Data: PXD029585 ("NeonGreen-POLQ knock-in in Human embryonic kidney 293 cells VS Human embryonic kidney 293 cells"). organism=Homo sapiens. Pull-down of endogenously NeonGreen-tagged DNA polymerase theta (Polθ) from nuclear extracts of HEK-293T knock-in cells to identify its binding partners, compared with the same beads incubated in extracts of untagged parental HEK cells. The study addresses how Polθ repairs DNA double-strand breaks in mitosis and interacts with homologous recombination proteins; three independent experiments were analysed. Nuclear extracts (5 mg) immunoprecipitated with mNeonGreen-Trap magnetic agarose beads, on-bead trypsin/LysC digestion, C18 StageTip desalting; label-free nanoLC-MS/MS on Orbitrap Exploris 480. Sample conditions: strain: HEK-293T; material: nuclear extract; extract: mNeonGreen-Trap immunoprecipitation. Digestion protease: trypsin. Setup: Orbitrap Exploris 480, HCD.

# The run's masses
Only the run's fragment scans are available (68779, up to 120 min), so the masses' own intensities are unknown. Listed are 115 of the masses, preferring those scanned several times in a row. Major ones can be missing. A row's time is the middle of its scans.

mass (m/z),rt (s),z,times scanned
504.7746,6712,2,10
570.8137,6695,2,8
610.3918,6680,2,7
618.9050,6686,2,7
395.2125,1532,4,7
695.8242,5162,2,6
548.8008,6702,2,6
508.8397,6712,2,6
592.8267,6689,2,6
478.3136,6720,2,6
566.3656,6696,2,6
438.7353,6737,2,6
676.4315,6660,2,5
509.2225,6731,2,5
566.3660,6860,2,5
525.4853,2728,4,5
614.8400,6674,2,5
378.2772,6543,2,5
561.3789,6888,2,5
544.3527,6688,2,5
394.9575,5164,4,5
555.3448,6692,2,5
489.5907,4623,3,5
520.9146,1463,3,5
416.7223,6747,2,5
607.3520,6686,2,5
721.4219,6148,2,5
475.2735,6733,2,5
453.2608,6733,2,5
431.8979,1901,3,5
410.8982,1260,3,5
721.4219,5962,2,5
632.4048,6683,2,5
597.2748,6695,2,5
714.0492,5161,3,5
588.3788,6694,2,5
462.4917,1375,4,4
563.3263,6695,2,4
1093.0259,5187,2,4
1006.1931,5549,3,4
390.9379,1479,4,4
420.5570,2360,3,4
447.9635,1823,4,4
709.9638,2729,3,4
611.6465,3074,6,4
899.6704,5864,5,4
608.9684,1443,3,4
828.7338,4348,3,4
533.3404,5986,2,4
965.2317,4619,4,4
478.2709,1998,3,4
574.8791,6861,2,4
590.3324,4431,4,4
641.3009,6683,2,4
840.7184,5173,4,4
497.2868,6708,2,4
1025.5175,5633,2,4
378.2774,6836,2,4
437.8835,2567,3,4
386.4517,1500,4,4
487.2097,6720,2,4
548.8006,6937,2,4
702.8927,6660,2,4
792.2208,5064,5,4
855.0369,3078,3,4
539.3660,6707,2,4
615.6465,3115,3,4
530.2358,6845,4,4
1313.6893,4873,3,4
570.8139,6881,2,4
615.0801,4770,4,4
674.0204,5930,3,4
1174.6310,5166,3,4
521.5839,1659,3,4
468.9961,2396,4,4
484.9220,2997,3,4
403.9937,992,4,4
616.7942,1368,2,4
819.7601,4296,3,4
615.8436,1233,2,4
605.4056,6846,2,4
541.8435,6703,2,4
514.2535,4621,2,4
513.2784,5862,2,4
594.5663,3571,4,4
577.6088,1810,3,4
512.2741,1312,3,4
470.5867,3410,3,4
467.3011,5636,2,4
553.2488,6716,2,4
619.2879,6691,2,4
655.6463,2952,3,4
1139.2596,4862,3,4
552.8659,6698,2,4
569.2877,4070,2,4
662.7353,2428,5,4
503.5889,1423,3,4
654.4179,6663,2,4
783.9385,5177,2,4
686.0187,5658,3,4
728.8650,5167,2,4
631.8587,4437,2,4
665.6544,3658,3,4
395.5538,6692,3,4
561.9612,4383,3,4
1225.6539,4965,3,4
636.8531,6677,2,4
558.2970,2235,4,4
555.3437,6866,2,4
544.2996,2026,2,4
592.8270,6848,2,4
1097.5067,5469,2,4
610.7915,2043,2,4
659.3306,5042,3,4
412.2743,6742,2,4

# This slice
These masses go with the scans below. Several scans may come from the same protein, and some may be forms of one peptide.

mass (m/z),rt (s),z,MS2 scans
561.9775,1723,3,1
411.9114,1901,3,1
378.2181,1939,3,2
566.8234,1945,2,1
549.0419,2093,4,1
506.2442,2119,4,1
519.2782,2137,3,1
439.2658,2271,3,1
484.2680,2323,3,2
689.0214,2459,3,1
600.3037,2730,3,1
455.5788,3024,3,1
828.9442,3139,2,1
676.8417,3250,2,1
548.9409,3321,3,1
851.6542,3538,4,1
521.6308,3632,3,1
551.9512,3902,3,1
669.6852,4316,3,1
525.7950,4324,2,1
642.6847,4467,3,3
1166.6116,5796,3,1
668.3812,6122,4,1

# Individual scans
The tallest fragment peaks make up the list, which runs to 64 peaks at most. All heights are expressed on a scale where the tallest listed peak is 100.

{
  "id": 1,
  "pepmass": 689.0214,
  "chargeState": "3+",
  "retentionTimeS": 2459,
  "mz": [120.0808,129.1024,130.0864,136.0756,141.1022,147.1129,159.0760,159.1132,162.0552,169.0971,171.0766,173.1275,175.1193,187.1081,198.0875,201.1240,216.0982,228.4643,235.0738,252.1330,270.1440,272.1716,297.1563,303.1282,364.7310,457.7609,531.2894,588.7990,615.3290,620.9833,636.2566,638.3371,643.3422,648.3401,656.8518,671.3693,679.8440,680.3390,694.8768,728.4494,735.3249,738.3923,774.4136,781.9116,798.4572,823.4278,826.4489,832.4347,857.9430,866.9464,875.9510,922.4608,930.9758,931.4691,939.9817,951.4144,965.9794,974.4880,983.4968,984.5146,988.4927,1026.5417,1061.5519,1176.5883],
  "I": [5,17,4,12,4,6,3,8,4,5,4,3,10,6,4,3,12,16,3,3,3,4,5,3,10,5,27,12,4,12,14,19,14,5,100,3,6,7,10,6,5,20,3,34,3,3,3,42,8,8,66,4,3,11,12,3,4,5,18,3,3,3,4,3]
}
Suggested sequence: VSQSTSSLVDTSVSATSRPR
Match probability: 0.99
Peak assignments:
159.0760	SA internal
159.1132	a2
169.0971	b2-18
173.1275	SL-28 internal
175.1193	y1
187.1081	b2
198.0875	SQ-18 internal
201.1240	SL internal
216.0982	SQ internal
272.1716	y2
297.1563	b3-18
303.1282	SQS internal
531.2894	y10(2+)
588.7990	y11(2+)
638.3371	y12(2+)
694.8768	y13(2+)
738.3923	y14(2+)
781.9116	y15(2+)
823.4278	y16-18(2+)
832.4347	y16(2+)
866.9464	y17-18(2+)
875.9510	y17(2+)
930.9758	y18-18(2+)
931.4691	y18-17(2+)
939.9817	y18(2+)
974.4880	y19-18(2+)
983.4968	y19(2+)
1176.5883	y11

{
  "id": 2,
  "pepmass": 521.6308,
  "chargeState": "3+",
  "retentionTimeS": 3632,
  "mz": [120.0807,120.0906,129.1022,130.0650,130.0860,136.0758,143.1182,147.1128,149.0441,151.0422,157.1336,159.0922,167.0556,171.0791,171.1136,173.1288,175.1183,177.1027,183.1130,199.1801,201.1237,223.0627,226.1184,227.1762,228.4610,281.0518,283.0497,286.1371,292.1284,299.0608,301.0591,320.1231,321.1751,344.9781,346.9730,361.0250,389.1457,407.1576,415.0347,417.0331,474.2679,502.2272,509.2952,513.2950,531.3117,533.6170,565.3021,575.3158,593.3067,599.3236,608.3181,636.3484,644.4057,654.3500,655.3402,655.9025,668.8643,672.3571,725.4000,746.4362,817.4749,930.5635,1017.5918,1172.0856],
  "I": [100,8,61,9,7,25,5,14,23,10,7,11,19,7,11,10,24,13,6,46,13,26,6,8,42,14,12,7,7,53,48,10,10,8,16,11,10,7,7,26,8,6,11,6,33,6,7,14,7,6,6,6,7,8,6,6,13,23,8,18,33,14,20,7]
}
Suggested sequence: ILDGFSLASKPLSSK
Match probability: 0.99
Peak assignments:
120.0807	imm. F
129.1022	y1-18
130.0860	y1-17
147.1128	y1
199.1801	a2
227.1762	b2
286.1371	LDG internal
292.1284	GFS internal
320.1231	DGF internal
321.1751	y3
407.1576	DGFS internal
509.2952	y10(2+)
513.2950	y5-18
531.3117	y5
668.8643	y13(2+)
725.4000	y14(2+)
746.4362	y7
817.4749	y8
930.5635	y9
1017.5918	y10

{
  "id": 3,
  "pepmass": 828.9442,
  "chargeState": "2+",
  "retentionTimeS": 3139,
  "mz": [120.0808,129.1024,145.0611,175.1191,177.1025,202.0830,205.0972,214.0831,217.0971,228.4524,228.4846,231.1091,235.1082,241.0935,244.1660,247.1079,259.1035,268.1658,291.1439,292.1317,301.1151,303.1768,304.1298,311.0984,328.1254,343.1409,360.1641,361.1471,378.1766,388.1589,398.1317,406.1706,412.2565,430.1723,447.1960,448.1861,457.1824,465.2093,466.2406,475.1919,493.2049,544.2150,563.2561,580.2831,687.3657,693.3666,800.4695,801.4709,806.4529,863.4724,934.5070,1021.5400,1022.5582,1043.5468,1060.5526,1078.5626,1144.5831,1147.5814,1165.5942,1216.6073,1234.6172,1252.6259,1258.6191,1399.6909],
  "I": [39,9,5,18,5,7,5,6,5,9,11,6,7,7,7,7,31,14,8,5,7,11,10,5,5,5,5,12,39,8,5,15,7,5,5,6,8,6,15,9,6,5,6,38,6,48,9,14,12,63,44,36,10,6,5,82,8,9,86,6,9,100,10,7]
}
Suggested sequence: ATILNTENLSSTPAPK
Match probability: 0.90
Peak assignments:
129.1024	y1-18
244.1660	y2
268.1658	b3-18
412.2565	y4
687.3657	y7
1043.5468	y10
1144.5831	b11
1258.6191	y12

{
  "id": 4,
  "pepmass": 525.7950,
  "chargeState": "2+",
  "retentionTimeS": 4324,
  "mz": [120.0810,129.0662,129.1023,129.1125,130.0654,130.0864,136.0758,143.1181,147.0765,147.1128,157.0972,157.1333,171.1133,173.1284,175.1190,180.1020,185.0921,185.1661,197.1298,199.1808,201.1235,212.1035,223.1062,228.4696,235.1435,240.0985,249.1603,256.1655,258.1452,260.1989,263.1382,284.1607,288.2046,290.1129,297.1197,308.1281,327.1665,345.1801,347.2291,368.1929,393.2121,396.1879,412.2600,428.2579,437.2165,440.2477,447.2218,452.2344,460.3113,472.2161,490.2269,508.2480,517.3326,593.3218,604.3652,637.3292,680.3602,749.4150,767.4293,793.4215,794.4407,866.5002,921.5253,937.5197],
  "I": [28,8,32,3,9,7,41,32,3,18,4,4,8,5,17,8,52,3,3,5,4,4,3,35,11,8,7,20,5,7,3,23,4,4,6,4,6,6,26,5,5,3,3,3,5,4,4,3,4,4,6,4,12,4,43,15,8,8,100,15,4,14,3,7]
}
Suggested sequence: (ac)-AAVYSGISLK
Match probability: 0.99
Peak assignments:
129.1023	y1-18
130.0864	y1-17
136.0758	imm. Y
143.1181	AV-28 internal
147.1128	y1
157.0972	a2
171.1133	AV internal
173.1284	IS-28 internal
185.0921	b2
201.1235	IS internal
235.1435	VY-28 internal
256.1655	a3
258.1452	SGI internal
260.1989	y2
263.1382	VY internal
284.1607	b3
347.2291	y3
447.2218	b4
460.3113	y4
517.3326	y5
604.3652	y6
749.4150	y7-18
767.4293	y7
866.5002	y8

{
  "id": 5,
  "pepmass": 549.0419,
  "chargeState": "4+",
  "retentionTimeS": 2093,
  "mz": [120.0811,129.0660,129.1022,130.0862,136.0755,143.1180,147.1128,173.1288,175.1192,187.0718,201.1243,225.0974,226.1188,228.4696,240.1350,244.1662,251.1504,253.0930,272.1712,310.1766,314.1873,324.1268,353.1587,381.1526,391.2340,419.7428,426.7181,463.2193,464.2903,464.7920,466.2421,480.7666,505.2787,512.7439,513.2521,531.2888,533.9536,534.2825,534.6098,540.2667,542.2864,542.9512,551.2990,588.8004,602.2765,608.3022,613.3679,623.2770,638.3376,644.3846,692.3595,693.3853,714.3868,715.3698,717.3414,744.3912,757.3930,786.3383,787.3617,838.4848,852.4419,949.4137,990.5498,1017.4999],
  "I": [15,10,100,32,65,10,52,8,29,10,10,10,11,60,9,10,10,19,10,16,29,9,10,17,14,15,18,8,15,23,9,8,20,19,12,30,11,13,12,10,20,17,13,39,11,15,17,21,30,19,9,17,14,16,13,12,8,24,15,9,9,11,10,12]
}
Against scan 1, the neutral mass is about 128.10 Da heavier. Shared peaks include scan 1's y1, y2, y10(2+), y11(2+) and y12(2+).
Suggested sequence: KVSQSTSSLVDTSVSATSRPR
Match probability: 0.90
Peak assignments:
175.1192	y1
272.1712	y2
480.7666	y9(2+)
531.2888	y10(2+)
588.8004	y11(2+)
638.3376	y12(2+)
757.3930	y7-17

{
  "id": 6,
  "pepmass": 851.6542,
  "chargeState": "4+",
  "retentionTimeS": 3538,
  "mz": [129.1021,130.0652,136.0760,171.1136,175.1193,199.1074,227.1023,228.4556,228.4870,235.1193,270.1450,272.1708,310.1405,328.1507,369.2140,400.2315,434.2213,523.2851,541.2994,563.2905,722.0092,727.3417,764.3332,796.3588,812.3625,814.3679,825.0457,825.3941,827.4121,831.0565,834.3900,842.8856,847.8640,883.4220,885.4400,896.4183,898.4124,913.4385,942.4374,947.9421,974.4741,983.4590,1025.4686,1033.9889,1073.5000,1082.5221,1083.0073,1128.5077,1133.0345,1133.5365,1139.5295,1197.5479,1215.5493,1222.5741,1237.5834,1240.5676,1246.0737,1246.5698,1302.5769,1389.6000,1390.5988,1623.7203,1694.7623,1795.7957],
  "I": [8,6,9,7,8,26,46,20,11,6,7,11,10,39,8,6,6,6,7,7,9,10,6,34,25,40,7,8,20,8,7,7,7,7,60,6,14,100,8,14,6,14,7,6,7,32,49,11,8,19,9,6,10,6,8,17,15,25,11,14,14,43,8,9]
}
Suggested sequence: DSERAPASVPETPTAVTAPHSSSWDTYYQPR
Match probability: 0.99
Peak assignments:
136.0760	imm. Y
171.1136	AV internal
175.1193	y1
199.1074	TP internal
227.1023	PE internal
235.1193	PH internal
270.1450	PTA internal
272.1708	y2
310.1405	PET-18 internal
328.1507	PET internal
369.2140	PTAV internal
400.2315	y3
541.2994	PTAVTA internal
563.2905	y4
722.0092	y19(3+)
727.3417	b7
796.3588	b8-18
812.3625	y13(2+)
814.3679	b8
827.4121	y6
831.0565	y22(3+)
885.4400	a9
896.4183	b9-17
898.4124	y15(2+)
913.4385	b9
942.4374	y7
947.9421	y16(2+)
983.4590	y17(2+)
1025.4686	y18-17(2+)
1033.9889	y18(2+)
1073.5000	y19-18(2+)
1082.5221	y19(2+)
1128.5077	y8
1133.0345	y20(2+)
1133.5365	y20(2+) 13C
1139.5295	b11
1197.5479	y21(2+)
1215.5493	y9
1222.5741	b12-18
1237.5834	y22-17(2+)
1240.5676	b12
1246.0737	y22(2+)
1246.5698	y22(2+) 13C
1302.5769	y10
1389.6000	y11
1390.5988	y11 13C
1623.7203	y13
1694.7623	y14
1795.7957	y15

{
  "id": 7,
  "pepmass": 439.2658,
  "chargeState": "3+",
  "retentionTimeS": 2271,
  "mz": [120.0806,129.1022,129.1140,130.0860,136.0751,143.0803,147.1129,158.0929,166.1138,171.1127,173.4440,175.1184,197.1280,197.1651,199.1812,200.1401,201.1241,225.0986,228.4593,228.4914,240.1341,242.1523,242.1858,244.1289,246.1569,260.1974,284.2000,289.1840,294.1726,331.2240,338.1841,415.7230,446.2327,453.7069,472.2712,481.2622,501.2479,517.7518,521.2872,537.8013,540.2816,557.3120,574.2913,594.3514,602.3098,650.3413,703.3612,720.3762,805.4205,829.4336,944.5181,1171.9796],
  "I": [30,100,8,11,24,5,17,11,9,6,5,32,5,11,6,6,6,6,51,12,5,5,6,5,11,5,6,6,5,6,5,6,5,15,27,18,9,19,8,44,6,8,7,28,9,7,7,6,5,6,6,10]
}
Suggested sequence: KLLGLAYPERR
Match probability: 0.99
Peak assignments:
129.1140	imm. R
136.0751	imm. Y
158.0929	y1-17
166.1138	y2(2+)
175.1184	y1
242.1858	b2
331.2240	y2
481.2622	y8(2+)
537.8013	y9(2+)
540.2816	y4-17
557.3120	y4
594.3514	y10(2+)
703.3612	y5-17
720.3762	y5

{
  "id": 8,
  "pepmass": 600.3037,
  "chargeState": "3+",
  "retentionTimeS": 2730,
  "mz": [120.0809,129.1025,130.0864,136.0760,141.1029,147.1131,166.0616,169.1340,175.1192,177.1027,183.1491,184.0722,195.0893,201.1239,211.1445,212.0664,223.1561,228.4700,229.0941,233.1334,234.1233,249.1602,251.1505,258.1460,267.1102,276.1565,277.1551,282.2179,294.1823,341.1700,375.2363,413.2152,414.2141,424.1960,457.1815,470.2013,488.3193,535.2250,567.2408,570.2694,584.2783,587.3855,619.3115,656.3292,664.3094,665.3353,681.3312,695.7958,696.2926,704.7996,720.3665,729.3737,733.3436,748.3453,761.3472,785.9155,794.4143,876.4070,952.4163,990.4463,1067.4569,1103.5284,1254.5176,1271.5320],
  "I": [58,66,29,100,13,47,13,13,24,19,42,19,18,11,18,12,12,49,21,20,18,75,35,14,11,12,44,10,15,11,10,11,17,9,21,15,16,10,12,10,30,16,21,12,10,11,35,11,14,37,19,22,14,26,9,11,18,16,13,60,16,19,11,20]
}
Suggested sequence: NNIENFSKDKDSIFK
Match probability: 0.90
Peak assignments:
120.0809	imm. F
129.1025	y1-18
130.0864	y1-17
147.1131	y1
212.0664	b2-17
229.0941	b2
277.1551	y2-17
294.1823	y2
656.3292	y11-17(2+)
720.3665	y12-18(2+)
729.3737	y12(2+)
785.9155	y13(2+)

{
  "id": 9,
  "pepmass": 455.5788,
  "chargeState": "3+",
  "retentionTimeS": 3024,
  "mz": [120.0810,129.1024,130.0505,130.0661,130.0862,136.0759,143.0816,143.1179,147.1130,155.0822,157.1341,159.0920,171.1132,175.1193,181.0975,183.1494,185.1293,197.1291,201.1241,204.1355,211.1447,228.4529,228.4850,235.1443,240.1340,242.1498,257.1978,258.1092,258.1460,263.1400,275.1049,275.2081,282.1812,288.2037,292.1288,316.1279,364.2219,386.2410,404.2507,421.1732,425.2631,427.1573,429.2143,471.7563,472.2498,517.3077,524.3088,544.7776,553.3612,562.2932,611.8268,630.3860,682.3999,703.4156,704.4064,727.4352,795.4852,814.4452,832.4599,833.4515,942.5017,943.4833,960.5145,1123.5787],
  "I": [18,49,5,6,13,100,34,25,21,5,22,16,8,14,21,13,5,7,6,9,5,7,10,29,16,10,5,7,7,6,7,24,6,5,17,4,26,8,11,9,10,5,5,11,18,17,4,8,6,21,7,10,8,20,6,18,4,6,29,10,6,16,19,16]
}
Suggested sequence: AAVYQEWLEKK
Match probability: 0.99
Peak assignments:
129.1024	y1-18
130.0862	y1-17
136.0759	imm. Y
143.0816	b2
143.1179	AV-28 internal
147.1130	y1
159.0920	imm. W
171.1132	AV internal
235.1443	VY-28 internal
240.1340	EK-18 internal
242.1498	b3
257.1978	y2-18
258.1092	QE internal
258.1460	EK internal
263.1400	VY internal
275.2081	y2
292.1288	YQ internal
316.1279	EW internal
386.2410	y3-18
404.2507	y3
421.1732	YQE internal
429.2143	EWL internal
471.7563	y7-18(2+)
472.2498	y7-17(2+)
562.2932	y8(2+)
611.8268	y9(2+)
703.4156	y5
814.4452	y6-18
832.4599	y6
942.5017	y7-18
960.5145	y7
1123.5787	y8

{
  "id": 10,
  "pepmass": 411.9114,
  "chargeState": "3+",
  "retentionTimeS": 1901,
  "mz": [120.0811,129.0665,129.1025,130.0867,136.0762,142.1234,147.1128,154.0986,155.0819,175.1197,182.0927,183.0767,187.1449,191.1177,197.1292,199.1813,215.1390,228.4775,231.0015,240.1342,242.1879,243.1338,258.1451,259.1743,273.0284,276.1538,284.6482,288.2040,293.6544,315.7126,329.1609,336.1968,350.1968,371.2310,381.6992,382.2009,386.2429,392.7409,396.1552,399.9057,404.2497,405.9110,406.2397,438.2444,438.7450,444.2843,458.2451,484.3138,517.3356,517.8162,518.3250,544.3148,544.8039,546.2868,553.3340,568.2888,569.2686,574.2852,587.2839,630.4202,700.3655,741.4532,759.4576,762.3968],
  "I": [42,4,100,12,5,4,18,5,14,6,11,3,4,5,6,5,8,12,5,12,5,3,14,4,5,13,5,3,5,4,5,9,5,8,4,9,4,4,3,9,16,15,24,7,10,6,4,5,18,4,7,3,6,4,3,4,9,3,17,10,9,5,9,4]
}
Suggested sequence: QAFKELLKEK
Match probability: 0.99
Peak assignments:
120.0811	imm. F
129.1025	y1-18
130.0867	y1-17
147.1128	y1
182.0927	b2-18
183.0767	b2-17
215.1390	EL-28 internal
242.1879	LK internal
243.1338	EL internal
258.1451	y2-18
259.1743	y4(2+)
276.1538	y2
293.6544	b5-18(2+)
315.7126	y5(2+)
329.1609	b3-18
350.1968	b6-18(2+)
371.2310	y6-18(2+)
386.2429	y3-18
404.2497	y3
405.9110	precursor-18(3+)
406.2397	precursor-17(3+)
444.2843	y7(2+)
458.2451	b4-17
484.3138	KELL internal
517.3356	y4
517.8162	y8(2+)
544.3148	b9(2+)
553.3340	y9(2+)
587.2839	b5-17
630.4202	y5
700.3655	b6-17
741.4532	y6-18
759.4576	y6

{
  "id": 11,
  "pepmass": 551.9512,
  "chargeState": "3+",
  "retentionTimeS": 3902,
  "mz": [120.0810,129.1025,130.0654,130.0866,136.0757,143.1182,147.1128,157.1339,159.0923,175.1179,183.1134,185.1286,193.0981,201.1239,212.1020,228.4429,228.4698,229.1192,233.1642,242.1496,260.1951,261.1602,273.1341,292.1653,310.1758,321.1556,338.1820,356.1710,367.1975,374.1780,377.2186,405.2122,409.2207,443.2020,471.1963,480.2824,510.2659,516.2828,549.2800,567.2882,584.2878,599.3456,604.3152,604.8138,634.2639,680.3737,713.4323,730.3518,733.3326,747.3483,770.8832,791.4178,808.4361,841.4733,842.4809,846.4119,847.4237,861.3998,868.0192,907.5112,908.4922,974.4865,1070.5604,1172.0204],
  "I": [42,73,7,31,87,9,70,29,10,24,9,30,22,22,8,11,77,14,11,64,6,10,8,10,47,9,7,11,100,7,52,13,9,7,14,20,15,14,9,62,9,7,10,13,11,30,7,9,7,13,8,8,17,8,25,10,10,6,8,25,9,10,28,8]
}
Suggested sequence: IDAFHYVQLGTAYR
Match probability: 0.99
Peak assignments:
120.0810	imm. F
136.0757	imm. Y
175.1179	y1
201.1239	a2
229.1192	b2
321.1556	y2-17
338.1820	y2
356.1710	AFH internal
374.1780	b6(2+)
409.2207	y3
471.1963	DAFH internal
510.2659	y4
549.2800	y5-18
567.2882	y5
584.2878	b5
604.3152	y10(2+)
604.8138	y10(2+) 13C
680.3737	y6
747.3483	b6
770.8832	y13(2+)
791.4178	y7-17
808.4361	y7
846.4119	b7
907.5112	y8
974.4865	b8
1070.5604	y9

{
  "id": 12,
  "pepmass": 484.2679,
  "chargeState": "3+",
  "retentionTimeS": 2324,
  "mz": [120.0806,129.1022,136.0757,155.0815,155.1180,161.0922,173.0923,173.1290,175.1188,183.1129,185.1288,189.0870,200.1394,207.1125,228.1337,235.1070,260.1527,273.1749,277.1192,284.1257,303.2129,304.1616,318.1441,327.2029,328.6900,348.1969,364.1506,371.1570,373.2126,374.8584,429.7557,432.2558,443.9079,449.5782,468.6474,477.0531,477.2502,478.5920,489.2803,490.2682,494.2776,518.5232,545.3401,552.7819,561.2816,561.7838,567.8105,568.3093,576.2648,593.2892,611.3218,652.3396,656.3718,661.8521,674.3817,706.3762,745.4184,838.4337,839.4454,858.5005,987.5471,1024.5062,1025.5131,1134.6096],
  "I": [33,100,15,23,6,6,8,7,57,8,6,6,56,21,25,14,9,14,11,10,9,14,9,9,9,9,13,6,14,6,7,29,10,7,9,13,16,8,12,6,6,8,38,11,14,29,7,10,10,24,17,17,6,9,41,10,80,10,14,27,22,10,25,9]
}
Suggested sequence: KTSFEIAELKER
Match probability: 0.99
Peak assignments:
120.0806	imm. F
161.0922	TS-28 internal
175.1188	y1
185.1288	IA internal
189.0870	TS internal
207.1125	SF-28 internal
235.1070	SF internal
273.1749	y4(2+)
277.1192	FE internal
304.1616	y2
328.6900	y5-18(2+)
364.1506	SFE internal
373.2126	y6(2+)
429.7557	y7(2+)
432.2558	y3
478.5920	precursor-17(3+)
494.2776	y8(2+)
545.3401	y4
567.8105	y9(2+)
568.3093	y9(2+) 13C
576.2648	b5-17
593.2892	b5
611.3218	y10(2+)
656.3718	y5-18
661.8521	y11(2+)
674.3817	y5
706.3762	b6
745.4184	y6
858.5005	y7
987.5471	y8
1134.6096	y9
Likely interfering peptide: NLVPGESVYGEKR [z=3] - b2 228.1337, y2 303.2129, b3 327.2029, y4 489.2803, y5 652.3396, y9 1024.5062

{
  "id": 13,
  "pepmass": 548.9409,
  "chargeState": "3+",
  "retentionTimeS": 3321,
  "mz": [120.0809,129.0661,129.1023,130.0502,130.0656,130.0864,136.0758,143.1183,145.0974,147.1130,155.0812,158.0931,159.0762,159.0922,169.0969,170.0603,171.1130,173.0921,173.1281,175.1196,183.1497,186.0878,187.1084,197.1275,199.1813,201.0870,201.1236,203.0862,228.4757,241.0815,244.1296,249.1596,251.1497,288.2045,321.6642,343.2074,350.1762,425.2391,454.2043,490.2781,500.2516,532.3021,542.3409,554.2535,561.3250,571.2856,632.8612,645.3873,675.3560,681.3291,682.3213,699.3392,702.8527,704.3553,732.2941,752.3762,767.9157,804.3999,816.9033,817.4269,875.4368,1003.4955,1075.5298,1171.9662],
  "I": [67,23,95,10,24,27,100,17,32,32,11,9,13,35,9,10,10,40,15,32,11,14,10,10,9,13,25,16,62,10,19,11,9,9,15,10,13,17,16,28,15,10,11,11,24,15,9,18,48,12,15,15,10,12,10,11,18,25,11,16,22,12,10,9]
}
Suggested sequence: TAAANAAAGAAENAFRAP
Match probability: 0.99
Peak assignments:
120.0809	imm. F
145.0974	a2
155.0812	b2-18
169.0969	y2-18
173.0921	b2
187.1084	y2
244.1296	b3
343.2074	y3
490.2781	y4
500.2516	b6
554.2535	b7-17
571.2856	b7
675.3560	y6
681.3291	b9-18
682.3213	b9-17
699.3392	b9
752.3762	b10-18
804.3999	y7
875.4368	y8
1003.4955	y10

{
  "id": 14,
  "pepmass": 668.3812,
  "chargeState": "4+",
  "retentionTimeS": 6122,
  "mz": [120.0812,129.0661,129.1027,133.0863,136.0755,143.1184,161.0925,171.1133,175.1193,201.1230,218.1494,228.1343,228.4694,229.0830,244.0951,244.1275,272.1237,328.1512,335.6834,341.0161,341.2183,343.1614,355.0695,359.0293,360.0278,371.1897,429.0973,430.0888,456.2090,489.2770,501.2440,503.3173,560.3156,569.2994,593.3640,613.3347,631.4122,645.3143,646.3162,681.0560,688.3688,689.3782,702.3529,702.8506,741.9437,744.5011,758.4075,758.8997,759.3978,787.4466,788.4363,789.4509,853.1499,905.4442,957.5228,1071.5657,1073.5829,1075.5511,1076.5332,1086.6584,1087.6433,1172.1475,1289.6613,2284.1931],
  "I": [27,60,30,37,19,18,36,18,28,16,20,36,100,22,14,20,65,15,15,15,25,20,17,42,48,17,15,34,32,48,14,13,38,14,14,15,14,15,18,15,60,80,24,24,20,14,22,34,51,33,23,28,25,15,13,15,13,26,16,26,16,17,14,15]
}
Suggested sequence: LGLDYEERVLPSIVNEVLKSVVAK
Match probability: 0.90
Peak assignments:
129.1027	y1-18
136.0755	imm. Y
143.1184	a2
171.1133	b2
201.1230	y2-17
218.1494	y2
503.3173	y5
593.3640	y11(2+)
631.4122	y6
741.9437	y14(2+)
744.5011	y7
853.1499	y23(3+)
1075.5511	b9
1086.6584	y10

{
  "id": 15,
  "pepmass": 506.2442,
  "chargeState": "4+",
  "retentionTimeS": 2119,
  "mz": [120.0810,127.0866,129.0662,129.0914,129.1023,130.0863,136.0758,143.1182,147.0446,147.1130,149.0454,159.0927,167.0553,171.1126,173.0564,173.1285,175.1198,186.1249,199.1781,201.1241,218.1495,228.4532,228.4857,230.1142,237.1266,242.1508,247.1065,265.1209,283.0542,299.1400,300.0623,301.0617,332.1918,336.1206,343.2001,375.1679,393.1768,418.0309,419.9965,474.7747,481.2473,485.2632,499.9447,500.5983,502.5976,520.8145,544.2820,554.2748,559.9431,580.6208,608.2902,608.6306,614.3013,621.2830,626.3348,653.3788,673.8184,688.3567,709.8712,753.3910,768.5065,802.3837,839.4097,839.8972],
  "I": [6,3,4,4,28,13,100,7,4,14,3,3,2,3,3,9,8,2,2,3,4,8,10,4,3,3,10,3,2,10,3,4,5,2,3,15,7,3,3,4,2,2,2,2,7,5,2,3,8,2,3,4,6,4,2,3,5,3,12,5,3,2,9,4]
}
Suggested sequence: no peptide assigned

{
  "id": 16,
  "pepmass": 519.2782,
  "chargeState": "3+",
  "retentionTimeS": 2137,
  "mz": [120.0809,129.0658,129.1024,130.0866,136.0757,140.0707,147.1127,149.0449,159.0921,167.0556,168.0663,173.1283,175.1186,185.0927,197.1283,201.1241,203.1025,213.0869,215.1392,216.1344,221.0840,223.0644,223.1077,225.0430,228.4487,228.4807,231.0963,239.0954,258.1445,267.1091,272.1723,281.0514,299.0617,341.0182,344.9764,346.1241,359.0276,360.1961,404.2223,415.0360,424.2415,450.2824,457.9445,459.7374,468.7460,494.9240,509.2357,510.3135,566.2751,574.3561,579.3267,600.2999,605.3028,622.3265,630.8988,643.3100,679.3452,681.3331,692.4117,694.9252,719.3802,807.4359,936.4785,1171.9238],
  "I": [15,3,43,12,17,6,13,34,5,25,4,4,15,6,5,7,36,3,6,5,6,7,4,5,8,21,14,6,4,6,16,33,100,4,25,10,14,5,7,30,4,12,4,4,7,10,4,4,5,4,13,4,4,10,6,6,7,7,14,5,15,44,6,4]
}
Suggested sequence: HEELLSKPNGIYR
Match probability: 0.90
Peak assignments:
136.0757	imm. Y
175.1186	y1
267.1091	b2
360.1961	y6(2+)
424.2415	y7(2+)
509.2357	b4
605.3028	y5-17
622.3265	b5
719.3802	y6

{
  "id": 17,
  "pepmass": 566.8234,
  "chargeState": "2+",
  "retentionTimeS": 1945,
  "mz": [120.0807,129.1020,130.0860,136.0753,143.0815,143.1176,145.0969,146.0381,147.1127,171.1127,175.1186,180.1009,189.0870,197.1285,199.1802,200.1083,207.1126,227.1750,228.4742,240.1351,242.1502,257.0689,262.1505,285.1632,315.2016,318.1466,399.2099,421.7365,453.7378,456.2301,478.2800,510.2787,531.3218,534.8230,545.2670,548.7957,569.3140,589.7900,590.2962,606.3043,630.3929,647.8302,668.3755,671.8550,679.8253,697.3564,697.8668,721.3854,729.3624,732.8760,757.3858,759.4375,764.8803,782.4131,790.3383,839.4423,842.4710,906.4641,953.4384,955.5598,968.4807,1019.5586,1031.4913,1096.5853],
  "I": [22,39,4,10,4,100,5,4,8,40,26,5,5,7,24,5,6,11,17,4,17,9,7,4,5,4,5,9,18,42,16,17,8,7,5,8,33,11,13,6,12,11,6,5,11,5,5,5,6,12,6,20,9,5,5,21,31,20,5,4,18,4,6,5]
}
Suggested sequence: ILM(ox)EVEKVR
Match probability: 0.99
Peak assignments:
175.1186	y1
199.1802	a2
227.1750	b2
421.7365	y7-64(2+)
453.7378	y7(2+)
478.2800	y8-64(2+)
510.2787	y8(2+)
531.3218	y4
534.8230	precursor-64(2+)
630.3929	y5
759.4375	y6
842.4710	y7-64
906.4641	y7
955.5598	y8-64
1019.5586	y8
Likely interfering peptide: GIAVM(ox)DKEGNVLGHSR [z=3] - b2 171.1127, b3 242.1502, y2 262.1505, y3 399.2099, y4 456.2301, y5 569.3140, y8 839.4423, y10 1096.5853

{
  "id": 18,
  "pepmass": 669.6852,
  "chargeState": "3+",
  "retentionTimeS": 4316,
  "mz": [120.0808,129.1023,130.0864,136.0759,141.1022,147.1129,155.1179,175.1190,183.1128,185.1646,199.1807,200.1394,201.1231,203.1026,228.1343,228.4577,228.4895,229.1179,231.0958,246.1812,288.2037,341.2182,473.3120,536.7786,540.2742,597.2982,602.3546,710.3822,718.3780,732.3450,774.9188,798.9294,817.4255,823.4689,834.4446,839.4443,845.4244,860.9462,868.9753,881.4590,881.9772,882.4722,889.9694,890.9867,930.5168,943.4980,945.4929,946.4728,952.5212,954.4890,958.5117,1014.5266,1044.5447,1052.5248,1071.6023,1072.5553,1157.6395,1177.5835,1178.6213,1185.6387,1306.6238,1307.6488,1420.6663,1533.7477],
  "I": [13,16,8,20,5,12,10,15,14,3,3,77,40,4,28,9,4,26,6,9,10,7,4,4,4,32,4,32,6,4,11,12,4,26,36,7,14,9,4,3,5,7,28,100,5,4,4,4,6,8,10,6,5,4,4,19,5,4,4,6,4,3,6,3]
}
Suggested sequence: VETEIQRVSEAYENLVK
Match probability: 0.99
Peak assignments:
129.1023	y1-18
130.0864	y1-17
136.0759	imm. Y
147.1129	y1
201.1231	a2
229.1179	b2
246.1812	y2
473.3120	y4
602.3546	y5
718.3780	y12(2+)
774.9188	y13(2+)
839.4443	y14(2+)
881.4590	y15-17(2+)
889.9694	y15(2+)
945.4929	y16-18(2+)
954.4890	y16(2+)
1052.5248	y9
Likely interfering peptide: NILAFRDQNILLGTTYR [z=3] - y1 175.1190, b2 228.1343, b3 341.2182, y4 540.2742, y5 597.2982, y6 710.3822, y7 823.4689, b8 958.5117, b9 1072.5553, b10 1185.6387

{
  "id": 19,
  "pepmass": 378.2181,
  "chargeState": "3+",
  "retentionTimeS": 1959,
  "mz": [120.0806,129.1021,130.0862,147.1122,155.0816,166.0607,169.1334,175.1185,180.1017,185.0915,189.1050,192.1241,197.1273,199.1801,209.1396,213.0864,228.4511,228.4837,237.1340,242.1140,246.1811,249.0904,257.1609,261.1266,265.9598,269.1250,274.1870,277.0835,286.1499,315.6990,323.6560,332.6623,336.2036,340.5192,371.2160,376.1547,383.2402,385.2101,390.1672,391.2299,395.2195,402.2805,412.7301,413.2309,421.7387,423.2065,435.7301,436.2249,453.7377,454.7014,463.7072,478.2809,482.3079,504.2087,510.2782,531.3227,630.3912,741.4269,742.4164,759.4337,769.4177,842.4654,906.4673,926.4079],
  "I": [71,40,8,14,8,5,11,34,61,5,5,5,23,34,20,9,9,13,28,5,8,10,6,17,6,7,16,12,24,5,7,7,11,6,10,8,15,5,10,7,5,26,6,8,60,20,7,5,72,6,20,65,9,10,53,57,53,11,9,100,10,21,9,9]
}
Same neutral mass as scan 17, in a different charge state and at about the same time. Shared peaks include that scan's y1, y4, y5, y6, y7, y7(2+) and y8(2+).
Suggested sequence: ILM(ox)EVEKVR
Match probability: 0.99
Peak assignments:
175.1185	y1
199.1801	a2
257.1609	y2-17
274.1870	y2
315.6990	y5(2+)
340.5192	y8(3+)
371.2160	y6-18(2+)
376.1547	M(ox)EV internal
390.1672	LM(ox)E internal
402.2805	y3
421.7387	y7-64(2+)
453.7377	y7(2+)
478.2809	y8-64(2+)
510.2782	y8(2+)
531.3227	y4
630.3912	y5
741.4269	y6-18
759.4337	y6
842.4654	y7-64
906.4673	y7
Likely interfering peptide: ERHPGSFDVVHVK [z=4] - y1 147.1122, y2 246.1811, b2 286.1499, y3 383.2402, b3 423.2065, y4 482.3079, b8 926.4079

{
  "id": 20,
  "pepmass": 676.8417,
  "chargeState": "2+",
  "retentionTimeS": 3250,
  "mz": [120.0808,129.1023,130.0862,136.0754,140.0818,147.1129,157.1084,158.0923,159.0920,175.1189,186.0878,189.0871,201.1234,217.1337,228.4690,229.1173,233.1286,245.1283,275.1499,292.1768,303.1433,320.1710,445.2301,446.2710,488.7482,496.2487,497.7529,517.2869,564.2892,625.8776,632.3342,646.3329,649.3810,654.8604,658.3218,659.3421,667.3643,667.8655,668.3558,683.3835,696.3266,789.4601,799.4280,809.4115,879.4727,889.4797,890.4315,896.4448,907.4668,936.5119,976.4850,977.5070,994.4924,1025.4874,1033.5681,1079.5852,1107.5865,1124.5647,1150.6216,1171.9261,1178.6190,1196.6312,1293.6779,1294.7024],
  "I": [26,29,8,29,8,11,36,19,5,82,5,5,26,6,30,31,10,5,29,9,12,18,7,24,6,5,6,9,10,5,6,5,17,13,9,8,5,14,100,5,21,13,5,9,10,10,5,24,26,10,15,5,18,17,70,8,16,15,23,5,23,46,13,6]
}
Suggested sequence: VEVESIAETYGR
Match probability: 0.90
Peak assignments:
136.0754	imm. Y
157.1084	y1-18
158.0923	y1-17
175.1189	y1
201.1234	a2
229.1173	b2
496.2487	y4
696.3266	y6
809.4115	y7
896.4448	y8
1025.4874	y9
1124.5647	y10

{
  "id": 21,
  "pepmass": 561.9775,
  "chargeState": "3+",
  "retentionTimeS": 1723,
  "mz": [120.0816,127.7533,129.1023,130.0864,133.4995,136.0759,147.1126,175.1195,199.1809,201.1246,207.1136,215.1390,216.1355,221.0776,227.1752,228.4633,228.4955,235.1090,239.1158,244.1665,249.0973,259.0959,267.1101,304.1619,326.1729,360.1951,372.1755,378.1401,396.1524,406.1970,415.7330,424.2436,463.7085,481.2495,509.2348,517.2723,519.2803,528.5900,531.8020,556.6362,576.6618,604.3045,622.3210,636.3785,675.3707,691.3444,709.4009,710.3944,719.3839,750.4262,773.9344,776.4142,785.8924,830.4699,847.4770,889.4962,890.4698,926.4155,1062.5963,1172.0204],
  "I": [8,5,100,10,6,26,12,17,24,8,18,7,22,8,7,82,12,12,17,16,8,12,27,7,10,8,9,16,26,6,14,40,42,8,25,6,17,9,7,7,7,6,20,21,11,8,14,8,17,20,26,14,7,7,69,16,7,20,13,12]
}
Compared with scan 16, this peptide measures about 128.10 Da heavier. Recurring here: that scan's b2, b4 and b5. Shifted by that mass, divided by the ion's charge: that scan's y6 to 847.4770 (y7 here), y6(2+) to 424.2436 (y7(2+) here).
Suggested sequence: HEELLSKPNGIYRK
Match probability: 0.99
Peak assignments:
129.1023	y1-18
130.0864	y1-17
136.0759	imm. Y
147.1126	y1
199.1809	LL-28 internal
201.1246	LS internal
216.1355	SK internal
227.1752	LL internal
239.1158	a2
249.0973	b2-18
267.1101	b2
372.1755	EEL internal
378.1401	b3-18
396.1524	b3
415.7330	y7-17(2+)
424.2436	y7(2+)
509.2348	b4
531.8020	y9(2+)
604.3045	b5-18
622.3210	b5
636.3785	y5
691.3444	b6-18
709.4009	y12(2+)
750.4262	y6
773.9344	y13(2+)
847.4770	y7
1062.5963	y9

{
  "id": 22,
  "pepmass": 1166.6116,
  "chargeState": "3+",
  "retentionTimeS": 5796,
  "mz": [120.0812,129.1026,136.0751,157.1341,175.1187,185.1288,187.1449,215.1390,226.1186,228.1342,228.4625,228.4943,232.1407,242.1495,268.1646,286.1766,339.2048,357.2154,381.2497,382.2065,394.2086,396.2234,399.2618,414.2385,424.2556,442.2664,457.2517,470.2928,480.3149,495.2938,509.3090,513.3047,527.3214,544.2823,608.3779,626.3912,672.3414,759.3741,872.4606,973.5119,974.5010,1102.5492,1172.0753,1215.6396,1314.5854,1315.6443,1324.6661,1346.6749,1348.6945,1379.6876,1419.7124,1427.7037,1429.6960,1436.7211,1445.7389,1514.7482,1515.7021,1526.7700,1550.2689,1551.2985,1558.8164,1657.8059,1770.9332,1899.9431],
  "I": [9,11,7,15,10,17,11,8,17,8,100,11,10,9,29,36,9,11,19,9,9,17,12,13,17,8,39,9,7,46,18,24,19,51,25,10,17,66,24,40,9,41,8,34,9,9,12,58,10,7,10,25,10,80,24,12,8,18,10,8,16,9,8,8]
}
Suggested sequence: AITIAGVP(ox)QS(-h2o)VTECVKQICLVMLETLSQSPQGR
Match probability: 0.90
Peak assignments:
157.1341	a2
175.1187	y1
185.1288	b2
187.1449	IT-28 internal
215.1390	IT internal
226.1186	PQ internal
228.1342	AGV internal
232.1407	y2
242.1495	QI internal
268.1646	b3-18
286.1766	b3
381.2497	b4-18
399.2618	b4
457.2517	y4
470.2928	b5
509.3090	b6-18
527.3214	b6
544.2823	y5
608.3779	b7-18
626.3912	b7
672.3414	y6
759.3741	y7
872.4606	y8
973.5119	y9
1102.5492	y10
1215.6396	y11
1346.6749	y12
1436.7211	y26(2+)
1445.7389	y13
1514.7482	y28(2+)
1550.2689	y29(2+)
1558.8164	y14

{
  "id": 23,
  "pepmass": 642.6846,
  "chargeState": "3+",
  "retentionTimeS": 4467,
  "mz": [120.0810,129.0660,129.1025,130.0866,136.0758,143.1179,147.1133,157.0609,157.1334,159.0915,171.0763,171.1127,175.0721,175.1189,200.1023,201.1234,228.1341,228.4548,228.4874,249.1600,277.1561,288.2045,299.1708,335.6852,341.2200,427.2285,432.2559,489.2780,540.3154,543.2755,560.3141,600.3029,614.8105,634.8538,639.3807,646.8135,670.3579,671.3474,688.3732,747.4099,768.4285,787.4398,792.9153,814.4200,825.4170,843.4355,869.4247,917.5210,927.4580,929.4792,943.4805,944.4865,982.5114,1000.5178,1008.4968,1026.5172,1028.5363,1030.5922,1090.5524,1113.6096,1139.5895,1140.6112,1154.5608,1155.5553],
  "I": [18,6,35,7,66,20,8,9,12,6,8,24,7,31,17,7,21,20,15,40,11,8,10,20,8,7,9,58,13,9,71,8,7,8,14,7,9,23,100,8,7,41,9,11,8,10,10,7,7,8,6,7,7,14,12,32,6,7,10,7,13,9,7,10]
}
Suggested sequence: unassigned

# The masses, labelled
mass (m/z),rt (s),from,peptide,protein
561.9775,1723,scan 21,HEELLSKPNGIYRK,ABCB10
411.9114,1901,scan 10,QAFKELLKEK,PRPF40A
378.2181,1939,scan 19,ILM(ox)EVEKVR,LUC7L
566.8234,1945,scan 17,ILM(ox)EVEKVR,LUC7L
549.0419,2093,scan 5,KVSQSTSSLVDTSVSATSRPR,PNPLA6
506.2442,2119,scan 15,unassigned,-
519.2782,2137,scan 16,HEELLSKPNGIYR,ABCB10
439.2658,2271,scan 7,KLLGLAYPERR,ABCB10
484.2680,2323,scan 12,KTSFEIAELKER,YEATS4
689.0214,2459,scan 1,VSQSTSSLVDTSVSATSRPR,PNPLA6
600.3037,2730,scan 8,NNIENFSKDKDSIFK,DEPDC1
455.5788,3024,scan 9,AAVYQEWLEKK,MAP9
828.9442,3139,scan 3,ATILNTENLSSTPAPK,DCLRE1A
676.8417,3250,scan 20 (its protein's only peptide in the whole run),VEVESIAETYGR,C2orf42 (rests on one peptide)
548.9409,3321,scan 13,TAAANAAAGAAENAFRAP,SCAMP3
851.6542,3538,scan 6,DSERAPASVPETPTAVTAPHSSSWDTYYQPR,ABHD16A
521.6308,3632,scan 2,ILDGFSLASKPLSSK,GPATCH1
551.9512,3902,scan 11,IDAFHYVQLGTAYR,NT5DC2
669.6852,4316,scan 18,VETEIQRVSEAYENLVK,AMOT
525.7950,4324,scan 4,(ac)-AAVYSGISLK,URB2
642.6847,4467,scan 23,unassigned,-
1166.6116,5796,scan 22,AITIAGVP(ox)QS(-h2o)VTECVKQICLVMLETLSQSPQGR,PCBP1
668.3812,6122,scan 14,LGLDYEERVLPSIVNEVLKSVVAK,PHB2

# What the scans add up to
- Scans 1 and 5: 2 peptides of Patatin-like phospholipase domain-containing protein 6 (PNPLA6, Q8IY17). These scans cover residues 114-134 of its 1375 residues.
- Scans 7, 16 and 21: 3 peptides of ATP-binding cassette sub-family B member 10, mitochondrial (ABCB10, Q9NRK6). These scans cover residues 159-169 and 715-728 of its 738 residues.